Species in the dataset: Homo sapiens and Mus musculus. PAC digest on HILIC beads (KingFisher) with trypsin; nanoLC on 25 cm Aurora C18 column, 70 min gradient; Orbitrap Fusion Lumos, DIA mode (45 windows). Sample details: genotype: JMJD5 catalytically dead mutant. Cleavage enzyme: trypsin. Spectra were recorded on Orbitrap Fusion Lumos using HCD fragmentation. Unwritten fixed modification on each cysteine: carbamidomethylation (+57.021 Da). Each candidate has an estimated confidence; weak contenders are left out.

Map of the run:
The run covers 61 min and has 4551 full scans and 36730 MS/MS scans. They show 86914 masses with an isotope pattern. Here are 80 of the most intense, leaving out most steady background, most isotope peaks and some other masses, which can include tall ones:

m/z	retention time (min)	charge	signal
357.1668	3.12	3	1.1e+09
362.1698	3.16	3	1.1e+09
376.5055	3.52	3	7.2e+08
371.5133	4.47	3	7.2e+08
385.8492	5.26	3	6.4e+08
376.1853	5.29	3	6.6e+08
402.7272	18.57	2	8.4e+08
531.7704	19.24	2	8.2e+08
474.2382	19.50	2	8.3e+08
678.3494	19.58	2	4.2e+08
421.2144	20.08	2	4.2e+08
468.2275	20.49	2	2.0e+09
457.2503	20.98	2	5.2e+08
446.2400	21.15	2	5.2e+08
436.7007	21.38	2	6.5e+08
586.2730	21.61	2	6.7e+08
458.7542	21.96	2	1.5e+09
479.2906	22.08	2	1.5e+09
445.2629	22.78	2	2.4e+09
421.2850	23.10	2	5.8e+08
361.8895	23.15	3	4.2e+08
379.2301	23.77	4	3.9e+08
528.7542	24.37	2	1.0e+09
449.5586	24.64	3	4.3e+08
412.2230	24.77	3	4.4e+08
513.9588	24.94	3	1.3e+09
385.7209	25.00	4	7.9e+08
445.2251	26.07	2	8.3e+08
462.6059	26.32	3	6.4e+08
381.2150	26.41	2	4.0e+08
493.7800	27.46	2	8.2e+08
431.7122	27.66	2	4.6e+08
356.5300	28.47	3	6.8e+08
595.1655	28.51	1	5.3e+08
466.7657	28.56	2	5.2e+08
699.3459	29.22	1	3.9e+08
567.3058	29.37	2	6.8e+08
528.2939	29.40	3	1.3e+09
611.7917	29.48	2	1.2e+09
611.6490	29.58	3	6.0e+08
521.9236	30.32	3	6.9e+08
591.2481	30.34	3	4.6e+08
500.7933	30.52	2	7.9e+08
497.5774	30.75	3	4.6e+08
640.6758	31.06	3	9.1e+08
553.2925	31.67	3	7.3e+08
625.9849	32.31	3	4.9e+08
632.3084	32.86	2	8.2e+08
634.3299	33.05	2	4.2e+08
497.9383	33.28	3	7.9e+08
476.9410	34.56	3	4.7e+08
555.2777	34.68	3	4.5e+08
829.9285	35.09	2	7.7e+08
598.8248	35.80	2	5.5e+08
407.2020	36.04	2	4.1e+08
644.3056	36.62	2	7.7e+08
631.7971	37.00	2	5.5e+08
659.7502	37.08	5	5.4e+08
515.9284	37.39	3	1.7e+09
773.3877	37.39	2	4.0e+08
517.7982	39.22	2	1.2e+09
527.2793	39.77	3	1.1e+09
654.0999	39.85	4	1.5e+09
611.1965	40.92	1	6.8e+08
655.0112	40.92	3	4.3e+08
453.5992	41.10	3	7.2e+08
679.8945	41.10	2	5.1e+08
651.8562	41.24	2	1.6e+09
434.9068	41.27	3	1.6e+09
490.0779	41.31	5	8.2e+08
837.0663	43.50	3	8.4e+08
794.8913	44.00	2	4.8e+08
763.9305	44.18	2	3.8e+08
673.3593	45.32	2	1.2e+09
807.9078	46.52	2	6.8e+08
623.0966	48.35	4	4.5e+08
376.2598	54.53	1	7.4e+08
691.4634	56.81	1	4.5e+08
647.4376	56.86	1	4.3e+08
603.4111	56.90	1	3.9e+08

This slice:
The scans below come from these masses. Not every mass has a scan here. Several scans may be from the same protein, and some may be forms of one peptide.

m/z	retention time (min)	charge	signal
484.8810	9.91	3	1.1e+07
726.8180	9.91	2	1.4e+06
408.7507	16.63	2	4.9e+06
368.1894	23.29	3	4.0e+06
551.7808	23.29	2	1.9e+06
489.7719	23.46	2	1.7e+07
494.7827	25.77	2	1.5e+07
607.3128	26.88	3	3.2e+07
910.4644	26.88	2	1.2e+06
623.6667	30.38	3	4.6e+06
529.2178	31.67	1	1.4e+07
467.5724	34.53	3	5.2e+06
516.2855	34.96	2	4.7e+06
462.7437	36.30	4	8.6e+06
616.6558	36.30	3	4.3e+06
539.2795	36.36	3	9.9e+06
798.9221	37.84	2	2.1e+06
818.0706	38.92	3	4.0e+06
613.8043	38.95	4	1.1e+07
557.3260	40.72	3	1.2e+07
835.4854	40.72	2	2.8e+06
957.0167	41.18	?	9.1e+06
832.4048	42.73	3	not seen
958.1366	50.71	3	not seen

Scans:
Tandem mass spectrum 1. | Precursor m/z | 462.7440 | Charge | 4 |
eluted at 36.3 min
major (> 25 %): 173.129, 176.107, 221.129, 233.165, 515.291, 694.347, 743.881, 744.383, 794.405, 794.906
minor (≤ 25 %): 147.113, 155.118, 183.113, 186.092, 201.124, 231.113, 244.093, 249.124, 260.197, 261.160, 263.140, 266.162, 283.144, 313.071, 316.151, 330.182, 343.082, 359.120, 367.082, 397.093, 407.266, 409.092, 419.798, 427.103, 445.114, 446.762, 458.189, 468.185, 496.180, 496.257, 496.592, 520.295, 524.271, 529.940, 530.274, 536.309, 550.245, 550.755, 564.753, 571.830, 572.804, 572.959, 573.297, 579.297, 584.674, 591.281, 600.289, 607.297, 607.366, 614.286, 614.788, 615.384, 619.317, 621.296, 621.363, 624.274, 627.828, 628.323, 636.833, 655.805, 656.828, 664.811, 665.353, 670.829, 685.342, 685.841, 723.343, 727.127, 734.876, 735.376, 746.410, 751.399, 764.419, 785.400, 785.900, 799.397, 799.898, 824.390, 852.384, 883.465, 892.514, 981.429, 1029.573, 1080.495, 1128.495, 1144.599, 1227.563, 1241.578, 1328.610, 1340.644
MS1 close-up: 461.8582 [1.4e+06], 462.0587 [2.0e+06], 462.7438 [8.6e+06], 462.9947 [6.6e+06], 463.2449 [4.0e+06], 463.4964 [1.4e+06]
Labelled peaks: y(1) +K (147.113), y(2) +I (260.197), y(3) +F (407.266), y(4) +E (536.309), y(5) +E (665.353), y(6) +V (764.419), y(7) +K (892.514), y(7)^2+ (446.762), y(8) +H (1029.573), y(8)^2+ (515.291), y(9) +D (1144.599), y(9)^2+ (572.804), y(10)^2+ +Q (636.833), y(11)^2+ +D (694.347), y(12)^2+ +V (743.881), y(12)^3+ (496.257), y(13)^2+ +T (794.405), y(13)^3+ (529.940), b(2) +IF (261.160), b(11)^2+ (656.828), y(6)-H2O (746.410), y(10)-H2O^2+ (627.828), y(10)-NH3^2+ (628.323), y(11)-H2O^2+ (685.342), y(11)-NH3^2+ (685.841), y(12)-H2O^2+ (734.876), y(13)-H2O^2+ (785.400), a(2) (233.165), int TV-CO (173.129), int TV-H2O (183.113), int TV (201.124), int FT-CO (221.129), int FT-H2O (231.113), int DQ (244.093), int FT (249.124), int HK (266.162), int TVD (316.151), int DQD (359.120), int VDQD (458.189), int DQDH (496.180), y(12)^3+ M+1 (496.592), y(13)^3+ M+1 (530.274), y(12)-H2O^2+ M+1 (735.376), y(12)^2+ M+1 (744.383), y(13)-H2O^2+ M+1 (785.900), y(13)^2+ M+1 (794.906)
Peptide: IFTVDQDHKVEEFIK, probability 99%
Source protein: DNA repair and recombination protein RAD54B (RAD54B, Q9Y620)

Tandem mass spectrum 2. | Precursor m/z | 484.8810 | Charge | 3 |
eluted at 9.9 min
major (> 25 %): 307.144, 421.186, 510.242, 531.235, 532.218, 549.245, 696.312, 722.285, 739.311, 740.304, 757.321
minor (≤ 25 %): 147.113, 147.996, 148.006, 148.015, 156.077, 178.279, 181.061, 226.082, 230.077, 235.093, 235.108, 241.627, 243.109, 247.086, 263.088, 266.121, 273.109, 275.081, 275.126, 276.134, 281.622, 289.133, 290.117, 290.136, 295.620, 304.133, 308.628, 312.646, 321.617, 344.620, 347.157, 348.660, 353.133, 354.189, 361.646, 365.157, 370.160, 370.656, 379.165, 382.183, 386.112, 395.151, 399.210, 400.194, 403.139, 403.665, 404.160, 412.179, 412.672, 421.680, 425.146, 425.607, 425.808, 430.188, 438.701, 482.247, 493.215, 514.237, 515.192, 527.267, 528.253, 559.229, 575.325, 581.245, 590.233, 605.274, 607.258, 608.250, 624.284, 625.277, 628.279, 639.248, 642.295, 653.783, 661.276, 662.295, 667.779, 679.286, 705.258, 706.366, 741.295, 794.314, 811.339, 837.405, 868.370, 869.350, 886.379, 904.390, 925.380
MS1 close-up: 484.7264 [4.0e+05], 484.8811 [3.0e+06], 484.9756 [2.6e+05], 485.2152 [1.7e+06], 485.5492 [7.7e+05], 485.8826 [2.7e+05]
Labelled peaks: y(1) +K (147.113), y(2) +C (307.144), y(3) +N (421.186), y(4) +Q (549.245), y(4)^2+ (275.126), y(5) +F (696.312), y(5)^2+ (348.660), y(6) +D (811.339), y(7) +N (925.380), y(9)^2+ +RQ (605.274), y(10)^2+ +N (662.295), b(3) +ENR (400.194), b(4) +Q (528.253), b(5) +N (642.295), b(6) +D (757.321), b(6)^2+ (379.165), b(7) +F (904.390), y(2)-H2O (289.133), y(2)-NH3 (290.117), y(3)-NH3 (404.160), y(4)-H2O (531.235), y(4)-NH3 (532.218), y(5)-NH3 (679.286), y(6)-NH3 (794.314), y(10)-NH3^2+ (653.783), b(2)-H2O (226.082), b(3)-H2O (382.183), b(4)-H2O (510.242), b(5)-H2O (624.284), b(5)-H2O^2+ (312.646), b(6)-H2O (739.311), b(6)-H2O^2+ (370.160), b(7)-H2O (886.379), int ND (230.077), int QN (243.109), int NC-CO (247.086), int NC (275.081), int FQ (276.134), int NRQ (399.210), int QNC (403.139), int RQND (514.237)
Peptide: ENRQNDFQNCK, probability 99%
Source protein: DNA repair and recombination protein RAD54B (RAD54B, Q9Y620)

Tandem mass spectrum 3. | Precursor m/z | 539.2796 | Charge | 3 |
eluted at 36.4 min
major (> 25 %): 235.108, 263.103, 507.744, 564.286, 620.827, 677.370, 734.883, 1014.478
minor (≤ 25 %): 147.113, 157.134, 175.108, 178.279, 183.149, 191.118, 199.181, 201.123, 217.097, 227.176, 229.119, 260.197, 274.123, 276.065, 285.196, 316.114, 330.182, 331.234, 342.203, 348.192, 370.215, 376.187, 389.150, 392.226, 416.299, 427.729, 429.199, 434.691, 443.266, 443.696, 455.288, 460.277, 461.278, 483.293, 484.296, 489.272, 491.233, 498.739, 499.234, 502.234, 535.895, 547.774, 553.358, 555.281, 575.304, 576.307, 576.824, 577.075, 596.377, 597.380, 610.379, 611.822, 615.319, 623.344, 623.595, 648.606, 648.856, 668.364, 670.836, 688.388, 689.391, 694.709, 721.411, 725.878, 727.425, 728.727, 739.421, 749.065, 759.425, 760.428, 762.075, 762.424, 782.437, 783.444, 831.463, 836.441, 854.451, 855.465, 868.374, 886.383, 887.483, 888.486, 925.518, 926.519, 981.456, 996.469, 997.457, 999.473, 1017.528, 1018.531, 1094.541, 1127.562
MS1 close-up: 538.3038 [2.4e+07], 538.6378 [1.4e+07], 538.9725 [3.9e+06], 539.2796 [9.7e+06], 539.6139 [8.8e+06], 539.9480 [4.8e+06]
Labelled peaks: y(1) +K (147.113), y(2) +L (260.197), y(3) +R (416.299), y(4) +H (553.358), y(5) +G (610.379), y(6) +E (739.421), y(6)^2+ (370.215), y(7) +D (854.451), y(7)^2+ (427.729), y(8) +C (1014.478), y(8)^2+ (507.744), y(9) +I (1127.562), y(9)^2+ (564.286), y(10)^2+ +L (620.827), y(11)^2+ +L (677.370), y(12)^2+ +D (734.883), b(2) +FD (263.103), b(3) +L (376.187), b(4) +L (489.272), y(6)-H2O (721.411), y(7)-H2O (836.441), y(8)-H2O (996.469), y(8)-NH3 (997.457), y(8)-H2O^2+ (498.739), y(8)-NH3^2+ (499.234), y(9)-H2O^2+ (555.281), y(10)-H2O^2+ (611.822), y(11)-H2O^2+ (668.364), y(12)-H2O^2+ (725.878), a(2) (235.108), a(3) (348.192), a(4) (461.278), int LL-CO (199.181), int DL-CO (201.123), int LL (227.176), int DL (229.119), int IC (274.123), int CD (276.065), int DLL (342.203), int ICD (389.150), int DLLI (455.288), int LICD (502.234)
Peptide: FDLLICDEGHRLK, probability 99%
Source protein: DNA repair and recombination protein RAD54B (RAD54B, Q9Y620)
Likely co-fragmented peptide: SGKPILEGAALDEALK, charge 3, m/z 537.97; its peaks: y(3) (331.234), y(4) (460.277), b(5) (483.293), y(5) (575.304), b(6) (596.377), y(6) (688.388), y(7) (759.425), b(8) (782.437), y(9) (887.483)

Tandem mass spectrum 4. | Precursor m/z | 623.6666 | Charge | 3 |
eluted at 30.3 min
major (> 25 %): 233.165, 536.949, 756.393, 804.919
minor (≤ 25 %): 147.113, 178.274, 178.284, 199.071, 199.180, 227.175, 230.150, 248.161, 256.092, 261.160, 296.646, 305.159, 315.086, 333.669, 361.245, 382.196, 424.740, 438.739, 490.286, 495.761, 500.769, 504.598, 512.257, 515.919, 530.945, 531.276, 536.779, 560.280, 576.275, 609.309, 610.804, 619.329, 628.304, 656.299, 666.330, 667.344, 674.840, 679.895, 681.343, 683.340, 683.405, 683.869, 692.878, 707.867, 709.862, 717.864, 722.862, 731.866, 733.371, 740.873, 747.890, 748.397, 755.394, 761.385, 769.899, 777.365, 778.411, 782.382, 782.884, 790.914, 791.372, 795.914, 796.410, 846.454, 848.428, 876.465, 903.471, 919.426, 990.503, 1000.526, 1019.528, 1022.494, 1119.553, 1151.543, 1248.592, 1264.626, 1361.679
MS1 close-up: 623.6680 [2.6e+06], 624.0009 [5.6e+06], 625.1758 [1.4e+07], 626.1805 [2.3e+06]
Labelled peaks: y(1) +K (147.113), y(2) +T (248.161), y(3) +I (361.245), y(4) +E (490.286), y(5) +E (619.329), y(6) +N (733.371), y(7) +L (846.454), y(8) +G (903.471), y(9) +P (1000.526), y(9)^2+ (500.769), y(13)^2+ (707.867), y(14)^2+ +P (756.393), y(14)^3+ (504.598), y(15)^2+ +P (804.919), y(15)^3+ (536.949), b(2) +FI (261.160), y(2)-H2O (230.150), y(15)-H2O^2+ (795.914), y(15)-NH3^2+ (796.410), a(2) (233.165), int PGRSN (512.257), int PPGRSN (609.309)
Peptide: FIPPGRSNPGLNEEITK, probability 99%
Source protein: DNA repair and recombination protein RAD54B (RAD54B, Q9Y620)

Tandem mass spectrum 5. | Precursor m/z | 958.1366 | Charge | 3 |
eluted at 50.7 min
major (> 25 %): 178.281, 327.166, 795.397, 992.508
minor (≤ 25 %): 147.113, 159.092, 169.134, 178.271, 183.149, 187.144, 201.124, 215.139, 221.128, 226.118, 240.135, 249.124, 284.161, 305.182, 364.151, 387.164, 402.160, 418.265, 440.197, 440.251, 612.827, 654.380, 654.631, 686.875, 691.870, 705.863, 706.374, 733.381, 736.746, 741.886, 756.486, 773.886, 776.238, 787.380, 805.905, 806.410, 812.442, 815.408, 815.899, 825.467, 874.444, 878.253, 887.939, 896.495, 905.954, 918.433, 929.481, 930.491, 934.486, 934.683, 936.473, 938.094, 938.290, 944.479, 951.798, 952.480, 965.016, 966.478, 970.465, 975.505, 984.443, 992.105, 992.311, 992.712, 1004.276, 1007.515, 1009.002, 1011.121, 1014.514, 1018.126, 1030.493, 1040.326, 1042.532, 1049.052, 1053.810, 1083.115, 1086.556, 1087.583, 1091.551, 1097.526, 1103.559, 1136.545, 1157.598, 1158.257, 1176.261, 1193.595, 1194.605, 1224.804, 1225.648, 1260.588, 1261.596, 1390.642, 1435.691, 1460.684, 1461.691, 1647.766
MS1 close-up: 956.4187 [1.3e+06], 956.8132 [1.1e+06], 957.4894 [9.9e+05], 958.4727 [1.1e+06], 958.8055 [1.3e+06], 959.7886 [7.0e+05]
Labelled peaks: y(1) +K (147.113), y(3) +GT (305.182), y(4) +L (418.265), y(8) (984.443), y(9) +I (1097.526), y(10) +Y (1260.588), y(12) +AE (1460.684), b(2) +TF (249.124), b(9) (1087.583), b(10)^2+ +H (612.827), b(11)^2+ +W (705.863), b(13)^2+ +AE (805.905), y(4)-NH3^2+ (201.124), a(2) (221.128), prec-NH3^3+ (951.798), prec^2+ (1435.691), imm(W) (159.092), b(13)^2+ M+1 (806.410), y(10) M+1 (1261.596), y(12) M+1 (1461.691)
Peptide: TFNIDVRQLHWAEYIENYCLGTK with an M+2 precursor, probability 85%
Source protein: Fatty acyl-CoA reductase 1 (FAR1, Q8WVX9)

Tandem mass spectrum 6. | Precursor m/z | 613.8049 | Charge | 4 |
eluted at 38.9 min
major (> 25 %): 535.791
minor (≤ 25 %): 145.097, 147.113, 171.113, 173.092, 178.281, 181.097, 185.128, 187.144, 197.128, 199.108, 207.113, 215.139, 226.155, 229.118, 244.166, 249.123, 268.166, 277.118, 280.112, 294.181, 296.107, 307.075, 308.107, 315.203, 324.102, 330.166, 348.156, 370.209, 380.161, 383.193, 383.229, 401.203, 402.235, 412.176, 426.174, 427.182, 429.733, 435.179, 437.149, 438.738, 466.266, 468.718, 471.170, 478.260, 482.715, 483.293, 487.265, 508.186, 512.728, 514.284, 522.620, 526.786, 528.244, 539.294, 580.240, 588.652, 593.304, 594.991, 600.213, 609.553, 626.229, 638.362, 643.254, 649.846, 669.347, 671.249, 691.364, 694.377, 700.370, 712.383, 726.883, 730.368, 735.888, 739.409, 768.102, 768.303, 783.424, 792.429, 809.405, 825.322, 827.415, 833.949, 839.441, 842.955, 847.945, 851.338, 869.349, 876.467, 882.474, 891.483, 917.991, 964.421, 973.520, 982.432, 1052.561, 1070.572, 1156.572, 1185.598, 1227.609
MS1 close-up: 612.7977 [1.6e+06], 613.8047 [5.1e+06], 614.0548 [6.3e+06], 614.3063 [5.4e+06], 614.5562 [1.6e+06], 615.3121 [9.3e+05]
Labelled peaks: y(1) +K (147.113), y(2) +P (244.166), y(3) +A (315.203), y(4) +S (402.235), y(5) +H (539.294), y(6) +V (638.362), y(7) +T (739.409), y(7)^2+ (370.209), y(8) +H (876.467), y(8)^2+ (438.738), y(9) +P (973.520), y(9)^2+ (487.265), y(10) +P (1070.572), y(10)^2+ (535.791), y(11) +D (1185.598), y(11)^2+ (593.304), y(12)^2+ +L (649.846), y(13)^2+ +T (700.370), y(14)^2+ +A (735.888), y(15)^2+ +L (792.429), y(16)^2+ +T (842.955), y(17)^2+ +P (891.483), b(2) +YC (324.102), b(3) +F (471.170), b(4) +E (600.213), b(5) +A (671.249), b(6) +P (768.303), b(7) +T (869.349), b(8) +L (982.432), y(2)-H2O (226.155), y(8)-H2O^2+ (429.733), y(9)-H2O^2+ (478.260), y(10)-H2O (1052.561), y(10)-H2O^2+ (526.786), y(13)-H2O^2+ (691.364), y(14)-H2O^2+ (726.883), y(15)-H2O^2+ (783.424), y(16)-H2O^2+ (833.949), y(17)-H2O^2+ (882.474), y(18)-H2O^2+ (917.991), b(7)-H2O (851.338), b(8)-H2O (964.421), a(2) (296.107), a(5) (643.254), prec-NH3^4+ (609.553), int AT-CO (145.097), int PT-CO (171.113), int AT (173.092), int PT-H2O (181.097), int LA (185.128), int TL-CO (187.144), int TL-H2O (197.128), int PT (199.108), int TL (215.139), int LD (229.118), int FE-CO (249.123), int FE (277.118), int CF-CO (280.112), int CF (308.107), int TLD (330.166), int FEA (348.156), int APTL (383.229), int ATLD (401.203), int CFE (437.149), int CFEA (508.186), int PPHTVH (669.347)
Peptide: YCFEAPTLATLDPPHTVHSAPK, probability 99%
Source protein: DNA repair and recombination protein RAD54B (RAD54B, Q9Y620)

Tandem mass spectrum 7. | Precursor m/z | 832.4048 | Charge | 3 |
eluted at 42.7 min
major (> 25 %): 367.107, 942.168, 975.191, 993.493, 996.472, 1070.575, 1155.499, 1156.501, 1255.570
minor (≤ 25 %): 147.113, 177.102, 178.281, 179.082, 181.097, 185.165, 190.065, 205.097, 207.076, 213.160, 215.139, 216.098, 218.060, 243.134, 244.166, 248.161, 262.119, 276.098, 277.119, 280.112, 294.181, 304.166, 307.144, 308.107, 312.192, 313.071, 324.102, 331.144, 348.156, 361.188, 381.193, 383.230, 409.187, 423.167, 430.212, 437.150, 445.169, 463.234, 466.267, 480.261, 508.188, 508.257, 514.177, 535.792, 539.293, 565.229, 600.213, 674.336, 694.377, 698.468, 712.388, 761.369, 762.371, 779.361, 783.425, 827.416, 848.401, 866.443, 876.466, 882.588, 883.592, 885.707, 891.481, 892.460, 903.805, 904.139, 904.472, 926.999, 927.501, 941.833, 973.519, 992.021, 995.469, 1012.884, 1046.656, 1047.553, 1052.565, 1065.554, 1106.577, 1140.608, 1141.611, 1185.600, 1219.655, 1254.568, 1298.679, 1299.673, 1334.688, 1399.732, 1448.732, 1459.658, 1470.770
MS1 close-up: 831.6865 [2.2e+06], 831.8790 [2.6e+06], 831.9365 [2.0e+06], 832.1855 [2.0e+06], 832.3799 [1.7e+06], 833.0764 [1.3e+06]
Compared with scan 6, this peptide measures about 43.00 Da heavier. Shared peaks include that scan's y(2), y(5), y(8), y(9), y(10), y(10)^2+, y(11) and y(17)^2+. Shifted by that mass: scan 6's b(2) to 367.107, b(3) to 514.177.
Labelled peaks: y(1) +K (147.113), y(2) +P (244.166), y(5) +HSA (539.293), y(8) +HTV (876.466), y(9) +P (973.519), y(10) +P (1070.575), y(10)^2+ (535.792), y(11) +D (1185.600), y(12) +L (1298.679), y(13) +T (1399.732), y(14) +A (1470.770), y(17)^2+ +PTL (891.481), y(18)^2+ +A (926.999), b(1) +[Carbamyl]-Y (207.076), b(2) +C (367.107), b(3) +F (514.177), y(10)-H2O (1052.565), y(15)-H2O^2+ (783.425), a(1) (179.082), int PTL-H2O (294.181), int PTL (312.192), int FEA (348.156), int APTL (383.230), int CFE (437.150), int CFEA (508.188), y(18)^2+ M+1 (927.501), y(12) M+1 (1299.673)
Peptide: [Carbamyl]-YCFEAPTLATLDPPHTVHSAPK, probability 85%
Source protein: DNA repair and recombination protein RAD54B (RAD54B, Q9Y620)

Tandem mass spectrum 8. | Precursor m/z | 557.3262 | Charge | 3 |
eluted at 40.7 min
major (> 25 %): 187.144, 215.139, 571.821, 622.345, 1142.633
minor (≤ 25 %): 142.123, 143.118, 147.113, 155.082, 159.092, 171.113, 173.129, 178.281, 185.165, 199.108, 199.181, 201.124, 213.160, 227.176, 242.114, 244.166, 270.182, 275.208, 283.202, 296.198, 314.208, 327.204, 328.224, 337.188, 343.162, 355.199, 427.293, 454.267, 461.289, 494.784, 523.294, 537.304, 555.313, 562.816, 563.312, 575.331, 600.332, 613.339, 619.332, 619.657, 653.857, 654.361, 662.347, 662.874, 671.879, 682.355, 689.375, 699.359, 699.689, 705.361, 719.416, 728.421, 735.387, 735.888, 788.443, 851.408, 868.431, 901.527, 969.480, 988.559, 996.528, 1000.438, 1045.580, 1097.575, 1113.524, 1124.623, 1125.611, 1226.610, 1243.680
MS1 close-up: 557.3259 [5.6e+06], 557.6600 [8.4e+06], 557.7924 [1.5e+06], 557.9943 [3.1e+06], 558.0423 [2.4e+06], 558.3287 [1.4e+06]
Labelled peaks: y(1) +K (147.113), y(2) +K (275.208), y(3) +W (461.289), y(4) +N (575.331), y(5) +N (689.375), y(6) +V (788.443), y(7) +L (901.527), y(8) +S (988.559), y(8)^2+ (494.784), y(9) +G (1045.580), y(9)^2+ (523.294), y(10) +P (1142.633), y(10)^2+ (571.821), y(11) +T (1243.680), y(11)^2+ (622.345), y(12)^2+ +V (671.879), y(13)^2+ +I (728.421), b(2) +TL (215.139), b(3) +I (328.224), b(4) +V (427.293), y(10)-H2O (1124.623), y(10)-NH3 (1125.611), y(10)-H2O^2+ (562.816), y(10)-NH3^2+ (563.312), y(11)-H2O^2+ (613.339), y(12)-H2O^2+ (662.874), y(13)-H2O^2+ (719.416), a(2) (187.144), int PG (155.082), int TP-CO (171.113), int VT-CO (173.129), int IV-CO (185.165), int TP (199.108), int LI-CO (199.181), int VT (201.124), int IV (213.160), int LI (227.176), int PGS (242.114), int IVT-H2O (296.198), int IVT (314.208), int LVN (327.204), int TPGS (343.162), int VTPG (355.199), int PGSLV (454.267), imm(W) (159.092)
Peptide: TLIVTPGSLVNNWKK, probability 99%
Source protein: DNA repair and recombination protein RAD54B (RAD54B, Q9Y620)

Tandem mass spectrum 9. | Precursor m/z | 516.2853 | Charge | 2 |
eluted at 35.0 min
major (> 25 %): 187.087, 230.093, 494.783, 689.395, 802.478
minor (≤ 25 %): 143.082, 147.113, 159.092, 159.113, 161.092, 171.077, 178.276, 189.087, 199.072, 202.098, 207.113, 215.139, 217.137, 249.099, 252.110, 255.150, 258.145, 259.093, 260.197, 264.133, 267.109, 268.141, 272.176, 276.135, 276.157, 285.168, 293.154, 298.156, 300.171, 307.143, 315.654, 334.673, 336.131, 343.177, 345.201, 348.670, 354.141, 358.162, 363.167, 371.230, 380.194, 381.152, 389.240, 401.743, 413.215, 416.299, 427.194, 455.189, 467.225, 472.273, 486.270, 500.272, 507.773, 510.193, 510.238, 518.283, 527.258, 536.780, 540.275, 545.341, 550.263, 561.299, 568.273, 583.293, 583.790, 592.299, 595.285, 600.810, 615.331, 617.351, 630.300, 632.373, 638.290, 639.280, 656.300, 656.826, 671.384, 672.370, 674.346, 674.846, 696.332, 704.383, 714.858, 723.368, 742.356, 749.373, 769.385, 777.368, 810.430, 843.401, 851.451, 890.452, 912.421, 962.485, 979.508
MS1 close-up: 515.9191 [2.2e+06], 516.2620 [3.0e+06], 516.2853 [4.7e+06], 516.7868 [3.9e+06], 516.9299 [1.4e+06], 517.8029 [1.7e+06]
Labelled peaks: y(1) +K (147.113), y(2) +I (260.197), y(3) +R (416.299), y(4) +E (545.341), y(5) +S (632.373), y(6) +G (689.395), y(6)^2+ (345.201), y(7) +L (802.478), y(7)^2+ (401.743), b(1) +[Carbamyl]-W (230.093), b(2) +L (343.177), y(6)-H2O (671.384), y(6)-NH3 (672.370), a(1) (202.098), prec-NH3^2+ (507.773), int LGS (258.145), int SERI (486.270), imm(W) (159.092)
Peptide: [Carbamyl]-WLGSERIK, probability 90%
Source protein: DNA repair and recombination protein RAD54B (RAD54B, Q9Y620)

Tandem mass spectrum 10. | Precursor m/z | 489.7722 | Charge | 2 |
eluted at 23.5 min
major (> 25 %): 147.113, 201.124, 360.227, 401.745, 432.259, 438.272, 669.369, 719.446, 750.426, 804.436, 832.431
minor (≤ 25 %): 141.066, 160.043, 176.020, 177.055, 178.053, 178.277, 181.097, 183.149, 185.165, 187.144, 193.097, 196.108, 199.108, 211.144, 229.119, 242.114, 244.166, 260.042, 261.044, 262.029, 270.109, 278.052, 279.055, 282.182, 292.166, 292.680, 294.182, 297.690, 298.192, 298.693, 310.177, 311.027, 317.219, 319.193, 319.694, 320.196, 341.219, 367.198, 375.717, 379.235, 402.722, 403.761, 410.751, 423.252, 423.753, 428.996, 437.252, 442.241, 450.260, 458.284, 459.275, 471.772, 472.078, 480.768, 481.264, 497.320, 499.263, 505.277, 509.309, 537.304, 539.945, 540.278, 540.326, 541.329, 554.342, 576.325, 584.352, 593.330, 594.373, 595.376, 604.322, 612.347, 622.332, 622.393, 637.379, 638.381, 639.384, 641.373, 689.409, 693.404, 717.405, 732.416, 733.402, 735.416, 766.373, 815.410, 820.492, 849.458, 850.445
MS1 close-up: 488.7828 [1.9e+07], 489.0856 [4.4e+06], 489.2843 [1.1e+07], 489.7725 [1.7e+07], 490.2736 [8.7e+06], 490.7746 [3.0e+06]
Labelled peaks: y(1) +K (147.113), y(2) +Y (310.177), y(3) +G (367.198), y(5) +GI (537.304), y(6) +R (693.404), y(7) +G (750.426), y(7)^2+ (375.717), y(8)^2+ +I (432.259), b(2) +DI (229.119), b(4) +GR (442.241), b(5) +G (499.263), b(6) +I (612.347), b(7) +G (669.369), b(8) +Y (832.431), y(2)-H2O (292.166), y(7)-NH3 (733.402), b(8)-NH3 (815.410), a(2) (201.124), a(6) (584.352), a(7) (641.373), a(8) (804.436), prec-H2O^2+ (480.768), prec-NH3^2+ (481.264)
Peptide: DIGRGIGYK, probability 99%
Source protein: DNA repair and recombination protein RAD54B (RAD54B, Q9Y620)

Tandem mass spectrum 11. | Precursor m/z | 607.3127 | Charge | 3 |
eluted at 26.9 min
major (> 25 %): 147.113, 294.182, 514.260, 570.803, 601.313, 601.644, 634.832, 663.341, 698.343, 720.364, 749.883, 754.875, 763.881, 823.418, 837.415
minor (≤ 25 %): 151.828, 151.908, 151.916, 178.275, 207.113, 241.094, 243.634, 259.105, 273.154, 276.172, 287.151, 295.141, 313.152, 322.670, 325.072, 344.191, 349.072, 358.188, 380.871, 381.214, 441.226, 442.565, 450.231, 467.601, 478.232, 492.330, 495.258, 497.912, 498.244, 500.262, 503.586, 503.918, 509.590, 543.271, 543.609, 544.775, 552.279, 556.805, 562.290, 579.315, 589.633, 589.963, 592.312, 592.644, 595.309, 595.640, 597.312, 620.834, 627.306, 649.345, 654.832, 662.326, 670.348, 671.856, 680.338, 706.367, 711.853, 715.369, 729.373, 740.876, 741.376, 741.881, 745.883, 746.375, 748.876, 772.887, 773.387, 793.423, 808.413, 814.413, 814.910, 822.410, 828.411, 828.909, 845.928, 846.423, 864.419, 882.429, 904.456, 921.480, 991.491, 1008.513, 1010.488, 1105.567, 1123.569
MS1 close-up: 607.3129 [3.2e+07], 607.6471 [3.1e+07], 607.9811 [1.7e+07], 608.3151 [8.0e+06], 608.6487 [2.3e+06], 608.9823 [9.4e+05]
Labelled peaks: y(1) +K (147.113), y(2) +F (294.182), y(3) +S (381.214), y(4) +N (495.258), y(5) +G (552.279), y(6) +Q (680.338), y(7) +L (793.423), y(8) +Q (921.480), y(9) +S (1008.513), y(10) +P (1105.567), b(3)^2+ +[Acetyl]-MRR (243.634), b(4)^2+ +S (287.151), b(5)^2+ +A (322.670), b(6) +A (715.369), b(6)^2+ (358.188), b(8)^2+ +PS (450.231), b(9)^2+ +Q (514.260), b(10)^2+ +L (570.803), b(11)^2+ +Q (634.832), b(12)^2+ +G (663.341), b(13)^2+ +N (720.364), b(14)^2+ +S (763.881), b(15)^2+ +F (837.415), y(2)-H2O (276.172), y(4)-NH3 (478.232), y(6)-H2O (662.326), y(8)-NH3 (904.456), y(9)-NH3 (991.491), y(10)-NH3^2+ (544.775), b(5)-NH3 (627.306), b(6)-NH3 (698.343), b(8)-NH3 (882.429), b(8)-H2O^2+ (441.226), b(9)-NH3 (1010.488), b(10)-NH3 (1123.569), b(10)-NH3^2+ (562.290), b(12)-NH3^2+ (654.832), b(13)-NH3^2+ (711.853), b(14)-H2O^2+ (754.875), b(15)-H2O^2+ (828.411), b(15)-NH3^2+ (828.909), prec-H2O^3+ (601.313), prec-NH3^3+ (601.644), int GNS-H2O (241.094), int GNS (259.105), int PSQ-H2O (295.141), int PSQ (313.152)
Peptide: [Acetyl]-MRRSAAPSQLQGNSFK, probability 99%
Source protein: DNA repair and recombination protein RAD54B (RAD54B, Q9Y620)

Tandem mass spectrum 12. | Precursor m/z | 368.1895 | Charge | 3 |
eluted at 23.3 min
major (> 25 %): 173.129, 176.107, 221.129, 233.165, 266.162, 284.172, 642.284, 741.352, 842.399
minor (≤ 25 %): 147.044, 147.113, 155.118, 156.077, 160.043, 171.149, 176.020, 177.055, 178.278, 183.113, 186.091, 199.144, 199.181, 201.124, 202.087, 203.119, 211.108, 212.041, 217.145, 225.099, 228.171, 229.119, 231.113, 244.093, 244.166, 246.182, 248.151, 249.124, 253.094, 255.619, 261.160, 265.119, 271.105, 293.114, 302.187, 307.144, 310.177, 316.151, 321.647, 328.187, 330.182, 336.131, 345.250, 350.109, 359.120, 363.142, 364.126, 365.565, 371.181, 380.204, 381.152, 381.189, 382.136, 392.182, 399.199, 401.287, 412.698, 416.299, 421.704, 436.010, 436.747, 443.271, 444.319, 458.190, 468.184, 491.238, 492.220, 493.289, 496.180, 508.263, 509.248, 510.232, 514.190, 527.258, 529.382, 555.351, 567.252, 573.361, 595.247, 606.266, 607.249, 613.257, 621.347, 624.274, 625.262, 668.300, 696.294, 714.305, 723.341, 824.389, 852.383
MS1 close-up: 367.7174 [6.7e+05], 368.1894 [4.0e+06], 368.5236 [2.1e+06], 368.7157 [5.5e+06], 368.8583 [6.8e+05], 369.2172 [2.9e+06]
Relative to scan 1, this peptide measures about 745.40 Da lighter. Recurring here: scan 1's b(2) and y(1). Shifted by that mass, divided by the ion's charge: scan 1's y(8) to 284.172 (y(2) here), y(9) to 399.199 (y(3) here), y(11)^2+ to 321.647 (y(5)^2+ here), y(12)^2+ to 371.181 (y(6)^2+ here), y(13)^2+ to 421.704 (y(7)^2+ here).
Labelled peaks: y(1) +K (147.113), y(2) +H (284.172), y(3) +D (399.199), y(4) +Q (527.258), y(5) +D (642.284), y(5)^2+ (321.647), y(6) +V (741.352), y(6)^2+ (371.181), y(7) +T (842.399), y(7)^2+ (421.704), b(2) +IF (261.160), y(2)-H2O (266.162), y(3)-H2O (381.189), y(4)-H2O (509.248), y(4)-NH3 (510.232), y(4)-NH3^2+ (255.619), y(5)-H2O (624.274), y(5)-NH3 (625.262), y(6)-H2O (723.341), y(7)-H2O (824.389), y(7)-H2O^2+ (412.698), b(4)-H2O (443.271), a(2) (233.165), int TVD (316.151), int DQD (359.120), int QDH (381.152), int VDQD (458.190), int DQDH (496.180)
Peptide: IFTVDQDHK, probability 99%
Source protein: DNA repair and recombination protein RAD54B (RAD54B, Q9Y620)

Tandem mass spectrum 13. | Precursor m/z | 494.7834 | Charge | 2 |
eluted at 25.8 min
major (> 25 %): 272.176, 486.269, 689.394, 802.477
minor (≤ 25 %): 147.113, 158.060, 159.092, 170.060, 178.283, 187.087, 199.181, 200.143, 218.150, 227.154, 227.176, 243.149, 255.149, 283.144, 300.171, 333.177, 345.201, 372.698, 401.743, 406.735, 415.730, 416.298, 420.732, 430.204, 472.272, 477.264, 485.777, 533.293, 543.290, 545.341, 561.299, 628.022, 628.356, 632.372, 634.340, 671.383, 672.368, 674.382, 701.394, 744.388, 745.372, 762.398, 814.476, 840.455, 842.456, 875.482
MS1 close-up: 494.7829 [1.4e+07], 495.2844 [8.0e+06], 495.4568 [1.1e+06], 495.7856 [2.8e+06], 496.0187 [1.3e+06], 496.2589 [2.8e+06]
Relative to scan 9, the neutral mass is about 43.00 Da lighter. Shared peaks include scan 9's y(1), y(3), y(4), y(5), y(6), y(6)^2+, y(7) and y(7)^2+. Moved by the same mass: scan 9's b(2) to 300.171.
Labelled peaks: y(1) +K (147.113), y(3) +RI (416.298), y(4) +E (545.341), y(5) +S (632.372), y(6) +G (689.394), y(6)^2+ (345.201), y(7) +L (802.477), y(7)^2+ (401.743), b(2) +WL (300.171), b(7) (842.456), y(6)-H2O (671.383), y(6)-NH3 (672.368), a(2) (272.176), prec-H2O^2+ (485.777), prec-NH3^2+ (486.269), int GSER (430.204), imm(W) (159.092)
Peptide: WLGSERIK, probability 99%
Source protein: DNA repair and recombination protein RAD54B (RAD54B, Q9Y620)

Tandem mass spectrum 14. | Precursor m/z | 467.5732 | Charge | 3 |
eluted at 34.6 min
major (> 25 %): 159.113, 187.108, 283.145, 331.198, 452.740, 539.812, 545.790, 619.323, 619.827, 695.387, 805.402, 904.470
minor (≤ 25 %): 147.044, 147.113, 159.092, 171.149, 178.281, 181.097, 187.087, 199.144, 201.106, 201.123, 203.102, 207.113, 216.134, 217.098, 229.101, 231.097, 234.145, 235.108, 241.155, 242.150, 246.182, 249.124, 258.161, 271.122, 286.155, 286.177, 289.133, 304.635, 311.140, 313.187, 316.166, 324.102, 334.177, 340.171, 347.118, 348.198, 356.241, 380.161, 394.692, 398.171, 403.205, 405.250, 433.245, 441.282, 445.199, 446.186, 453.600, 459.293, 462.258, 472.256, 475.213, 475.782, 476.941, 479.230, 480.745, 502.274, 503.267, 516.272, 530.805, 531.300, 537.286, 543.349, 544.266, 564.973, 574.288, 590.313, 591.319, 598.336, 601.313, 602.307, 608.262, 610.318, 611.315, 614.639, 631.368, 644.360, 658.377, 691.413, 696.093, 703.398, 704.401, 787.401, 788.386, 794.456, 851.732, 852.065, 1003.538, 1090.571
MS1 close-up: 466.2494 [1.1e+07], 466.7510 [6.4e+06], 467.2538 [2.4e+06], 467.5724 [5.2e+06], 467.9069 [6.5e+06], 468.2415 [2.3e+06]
Labelled peaks: y(1) +K (147.113), y(2) +S (234.145), y(3) +P (331.198), y(4) +K (459.293), y(5) +C (619.323), y(6) +W (805.402), y(6)^2+ (403.205), y(7) +V (904.470), y(7)^2+ (452.740), y(8) +V (1003.538), y(8)^2+ (502.274), y(9) +S (1090.571), y(9)^2+ (545.790), b(2) +YF (311.140), b(3) +S (398.171), y(2)-H2O (216.134), y(3)-H2O (313.187), y(4)-H2O (441.282), y(5)-H2O (601.313), y(6)-NH3^2+ (394.692), y(10)-H2O^2+ (610.318), b(3)-H2O (380.161), b(4)-H2O (479.230), a(2) (283.145), int SV-CO (159.113), int VV-CO (171.149), int SV (187.108), int VV (199.144), int FS-CO (207.113), int FS-H2O (217.098), int FS (235.108), int VW-CO (258.161), int VW (286.155), int SVV (286.177), int CK (289.133), int FSV-H2O (316.166), int FSV (334.177), int WC (347.118), int FSVV (433.245), int VWC (446.186), int SVVW (472.256), int WCK (475.213), imm(W) (159.092)
Peptide: YFSVVWCKPSK, probability 99%
Source protein: DNA repair and recombination protein RAD54B (RAD54B, Q9Y620)

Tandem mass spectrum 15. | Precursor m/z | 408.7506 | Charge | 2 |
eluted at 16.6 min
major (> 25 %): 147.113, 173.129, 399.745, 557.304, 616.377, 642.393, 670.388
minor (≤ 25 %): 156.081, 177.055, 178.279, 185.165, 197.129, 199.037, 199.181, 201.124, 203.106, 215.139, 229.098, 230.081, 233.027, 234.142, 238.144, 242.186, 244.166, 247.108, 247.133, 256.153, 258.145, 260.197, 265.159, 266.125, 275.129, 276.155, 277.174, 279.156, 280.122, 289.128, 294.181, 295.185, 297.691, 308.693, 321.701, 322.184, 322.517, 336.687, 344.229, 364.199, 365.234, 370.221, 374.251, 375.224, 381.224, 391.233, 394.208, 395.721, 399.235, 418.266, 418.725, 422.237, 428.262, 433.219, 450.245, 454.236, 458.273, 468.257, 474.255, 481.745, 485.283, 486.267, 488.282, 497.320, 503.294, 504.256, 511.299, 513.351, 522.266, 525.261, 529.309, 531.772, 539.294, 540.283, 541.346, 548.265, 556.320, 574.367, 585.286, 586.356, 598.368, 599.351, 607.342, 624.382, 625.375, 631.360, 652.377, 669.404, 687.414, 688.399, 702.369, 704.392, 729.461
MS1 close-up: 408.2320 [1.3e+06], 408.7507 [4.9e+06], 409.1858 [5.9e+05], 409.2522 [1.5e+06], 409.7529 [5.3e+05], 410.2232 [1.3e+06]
Labelled peaks: y(1) +K (147.113), y(2) +L (260.197), y(4) +SA (418.266), y(5) +R (574.367), y(6)^2+ +L (344.229), b(3) +ELR (399.235), b(4) +S (486.267), b(5) +A (557.304), b(5)^2+ (279.156), b(6) +L (670.388), y(2)-H2O (242.186), y(4)-NH3^2+ (201.124), b(3)-H2O (381.224), b(4)-H2O (468.257), b(5)-H2O (539.294), b(5)-NH3 (540.283), b(6)-H2O (652.377), a(2) (215.139), a(4) (458.273), a(5) (529.309), a(6) (642.393), prec-H2O^2+ (399.745), int LRSA (428.262)
Peptide: ELRSALK, probability 85%

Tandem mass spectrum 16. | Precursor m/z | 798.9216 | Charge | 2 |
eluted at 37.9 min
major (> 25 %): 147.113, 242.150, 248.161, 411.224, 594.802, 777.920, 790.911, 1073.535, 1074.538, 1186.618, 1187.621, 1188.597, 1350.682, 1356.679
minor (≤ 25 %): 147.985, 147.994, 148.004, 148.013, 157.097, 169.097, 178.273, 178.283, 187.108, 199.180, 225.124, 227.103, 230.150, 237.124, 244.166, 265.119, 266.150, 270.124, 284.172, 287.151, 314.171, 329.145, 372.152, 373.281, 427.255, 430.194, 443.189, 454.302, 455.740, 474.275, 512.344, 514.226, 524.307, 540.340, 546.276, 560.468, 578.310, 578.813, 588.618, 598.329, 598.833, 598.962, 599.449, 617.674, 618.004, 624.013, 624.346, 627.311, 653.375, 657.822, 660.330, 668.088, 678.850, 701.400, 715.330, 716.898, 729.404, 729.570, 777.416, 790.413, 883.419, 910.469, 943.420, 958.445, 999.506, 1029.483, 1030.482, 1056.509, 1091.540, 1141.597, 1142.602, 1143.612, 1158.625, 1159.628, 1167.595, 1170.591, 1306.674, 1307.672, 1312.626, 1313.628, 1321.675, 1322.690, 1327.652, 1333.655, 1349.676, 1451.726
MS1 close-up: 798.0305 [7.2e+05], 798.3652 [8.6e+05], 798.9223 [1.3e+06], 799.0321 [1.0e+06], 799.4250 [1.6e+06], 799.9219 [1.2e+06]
Labelled peaks: y(1) +K (147.113), y(2) +T (248.161), y(3) +Y (411.224), y(4) +I (524.307), y(8) (999.506), y(9)^2+ +R (578.310), y(11) +GD (1327.652), b(1) +[Carbamyl]-L (157.097), b(5) (598.329), b(8) +PNT (910.469), b(8)^2+ (455.740), b(9) +Y (1073.535), b(10) +I (1186.618), b(11) +Y (1349.676), y(2)-H2O (230.150), y(10)-NH3^2+ (627.311), b(9)-NH3 (1056.509), a(10) (1158.625), prec-NH3^2+ (790.413), y(9)^2+ M+1 (578.813), prec-NH3^2+ M+1 (790.911), b(9) M+1 (1074.538), a(10) M+1 (1159.628), b(10) M+1 (1187.621)
Peptide: [Carbamyl]-LIGDRPNTYIYTK, probability 90%
Source protein: Fatty acyl-CoA reductase 1 (FAR1, Q8WVX9)

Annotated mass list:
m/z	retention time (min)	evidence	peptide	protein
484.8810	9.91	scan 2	ENRQNDFQNCK	RAD54B
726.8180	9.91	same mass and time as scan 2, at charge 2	ENRQNDFQNCK	RAD54B
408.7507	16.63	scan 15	ELRSALK	-
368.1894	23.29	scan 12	IFTVDQDHK	RAD54B
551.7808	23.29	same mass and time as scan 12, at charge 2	IFTVDQDHK	RAD54B
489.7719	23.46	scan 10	DIGRGIGYK	RAD54B
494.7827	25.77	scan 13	WLGSERIK	RAD54B
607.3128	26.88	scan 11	[Acetyl]-MRRSAAPSQLQGNSFK	RAD54B
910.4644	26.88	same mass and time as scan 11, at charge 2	[Acetyl]-MRRSAAPSQLQGNSFK	RAD54B
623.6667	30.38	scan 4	FIPPGRSNPGLNEEITK	RAD54B
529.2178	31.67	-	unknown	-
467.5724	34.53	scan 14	YFSVVWCKPSK	RAD54B
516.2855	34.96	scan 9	[Carbamyl]-WLGSERIK	RAD54B
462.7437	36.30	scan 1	IFTVDQDHKVEEFIK	RAD54B
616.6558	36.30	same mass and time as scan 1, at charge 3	IFTVDQDHKVEEFIK	RAD54B
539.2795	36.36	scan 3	FDLLICDEGHRLK	RAD54B
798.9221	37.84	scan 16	[Carbamyl]-LIGDRPNTYIYTK	FAR1
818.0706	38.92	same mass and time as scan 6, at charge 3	YCFEAPTLATLDPPHTVHSAPK	RAD54B
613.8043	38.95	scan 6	YCFEAPTLATLDPPHTVHSAPK	RAD54B
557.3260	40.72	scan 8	TLIVTPGSLVNNWKK	RAD54B
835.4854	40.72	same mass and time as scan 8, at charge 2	TLIVTPGSLVNNWKK	RAD54B
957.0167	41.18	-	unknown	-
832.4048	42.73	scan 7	[Carbamyl]-YCFEAPTLATLDPPHTVHSAPK	RAD54B
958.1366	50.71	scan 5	TFNIDVRQLHWAEYIENYCLGTK with an M+2 precursor	FAR1

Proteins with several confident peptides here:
- Scans 1, 2, 3, 4, 6, 7, 8, 9, 10, 11, 12, 13 and 14: 11 peptides of DNA repair and recombination protein RAD54B (RAD54B, Q9Y620). These scans cover residues 1-16, 20-36, 86-107, 125-135, 163-171, 242-252, 358-372, 377-399 and 425-437 of its 910 residues.
- Scans 5 and 16: 2 peptides of Fatty acyl-CoA reductase 1 (FAR1, Q8WVX9). These scans cover residues 196-208 and 420-442 of its 515 residues.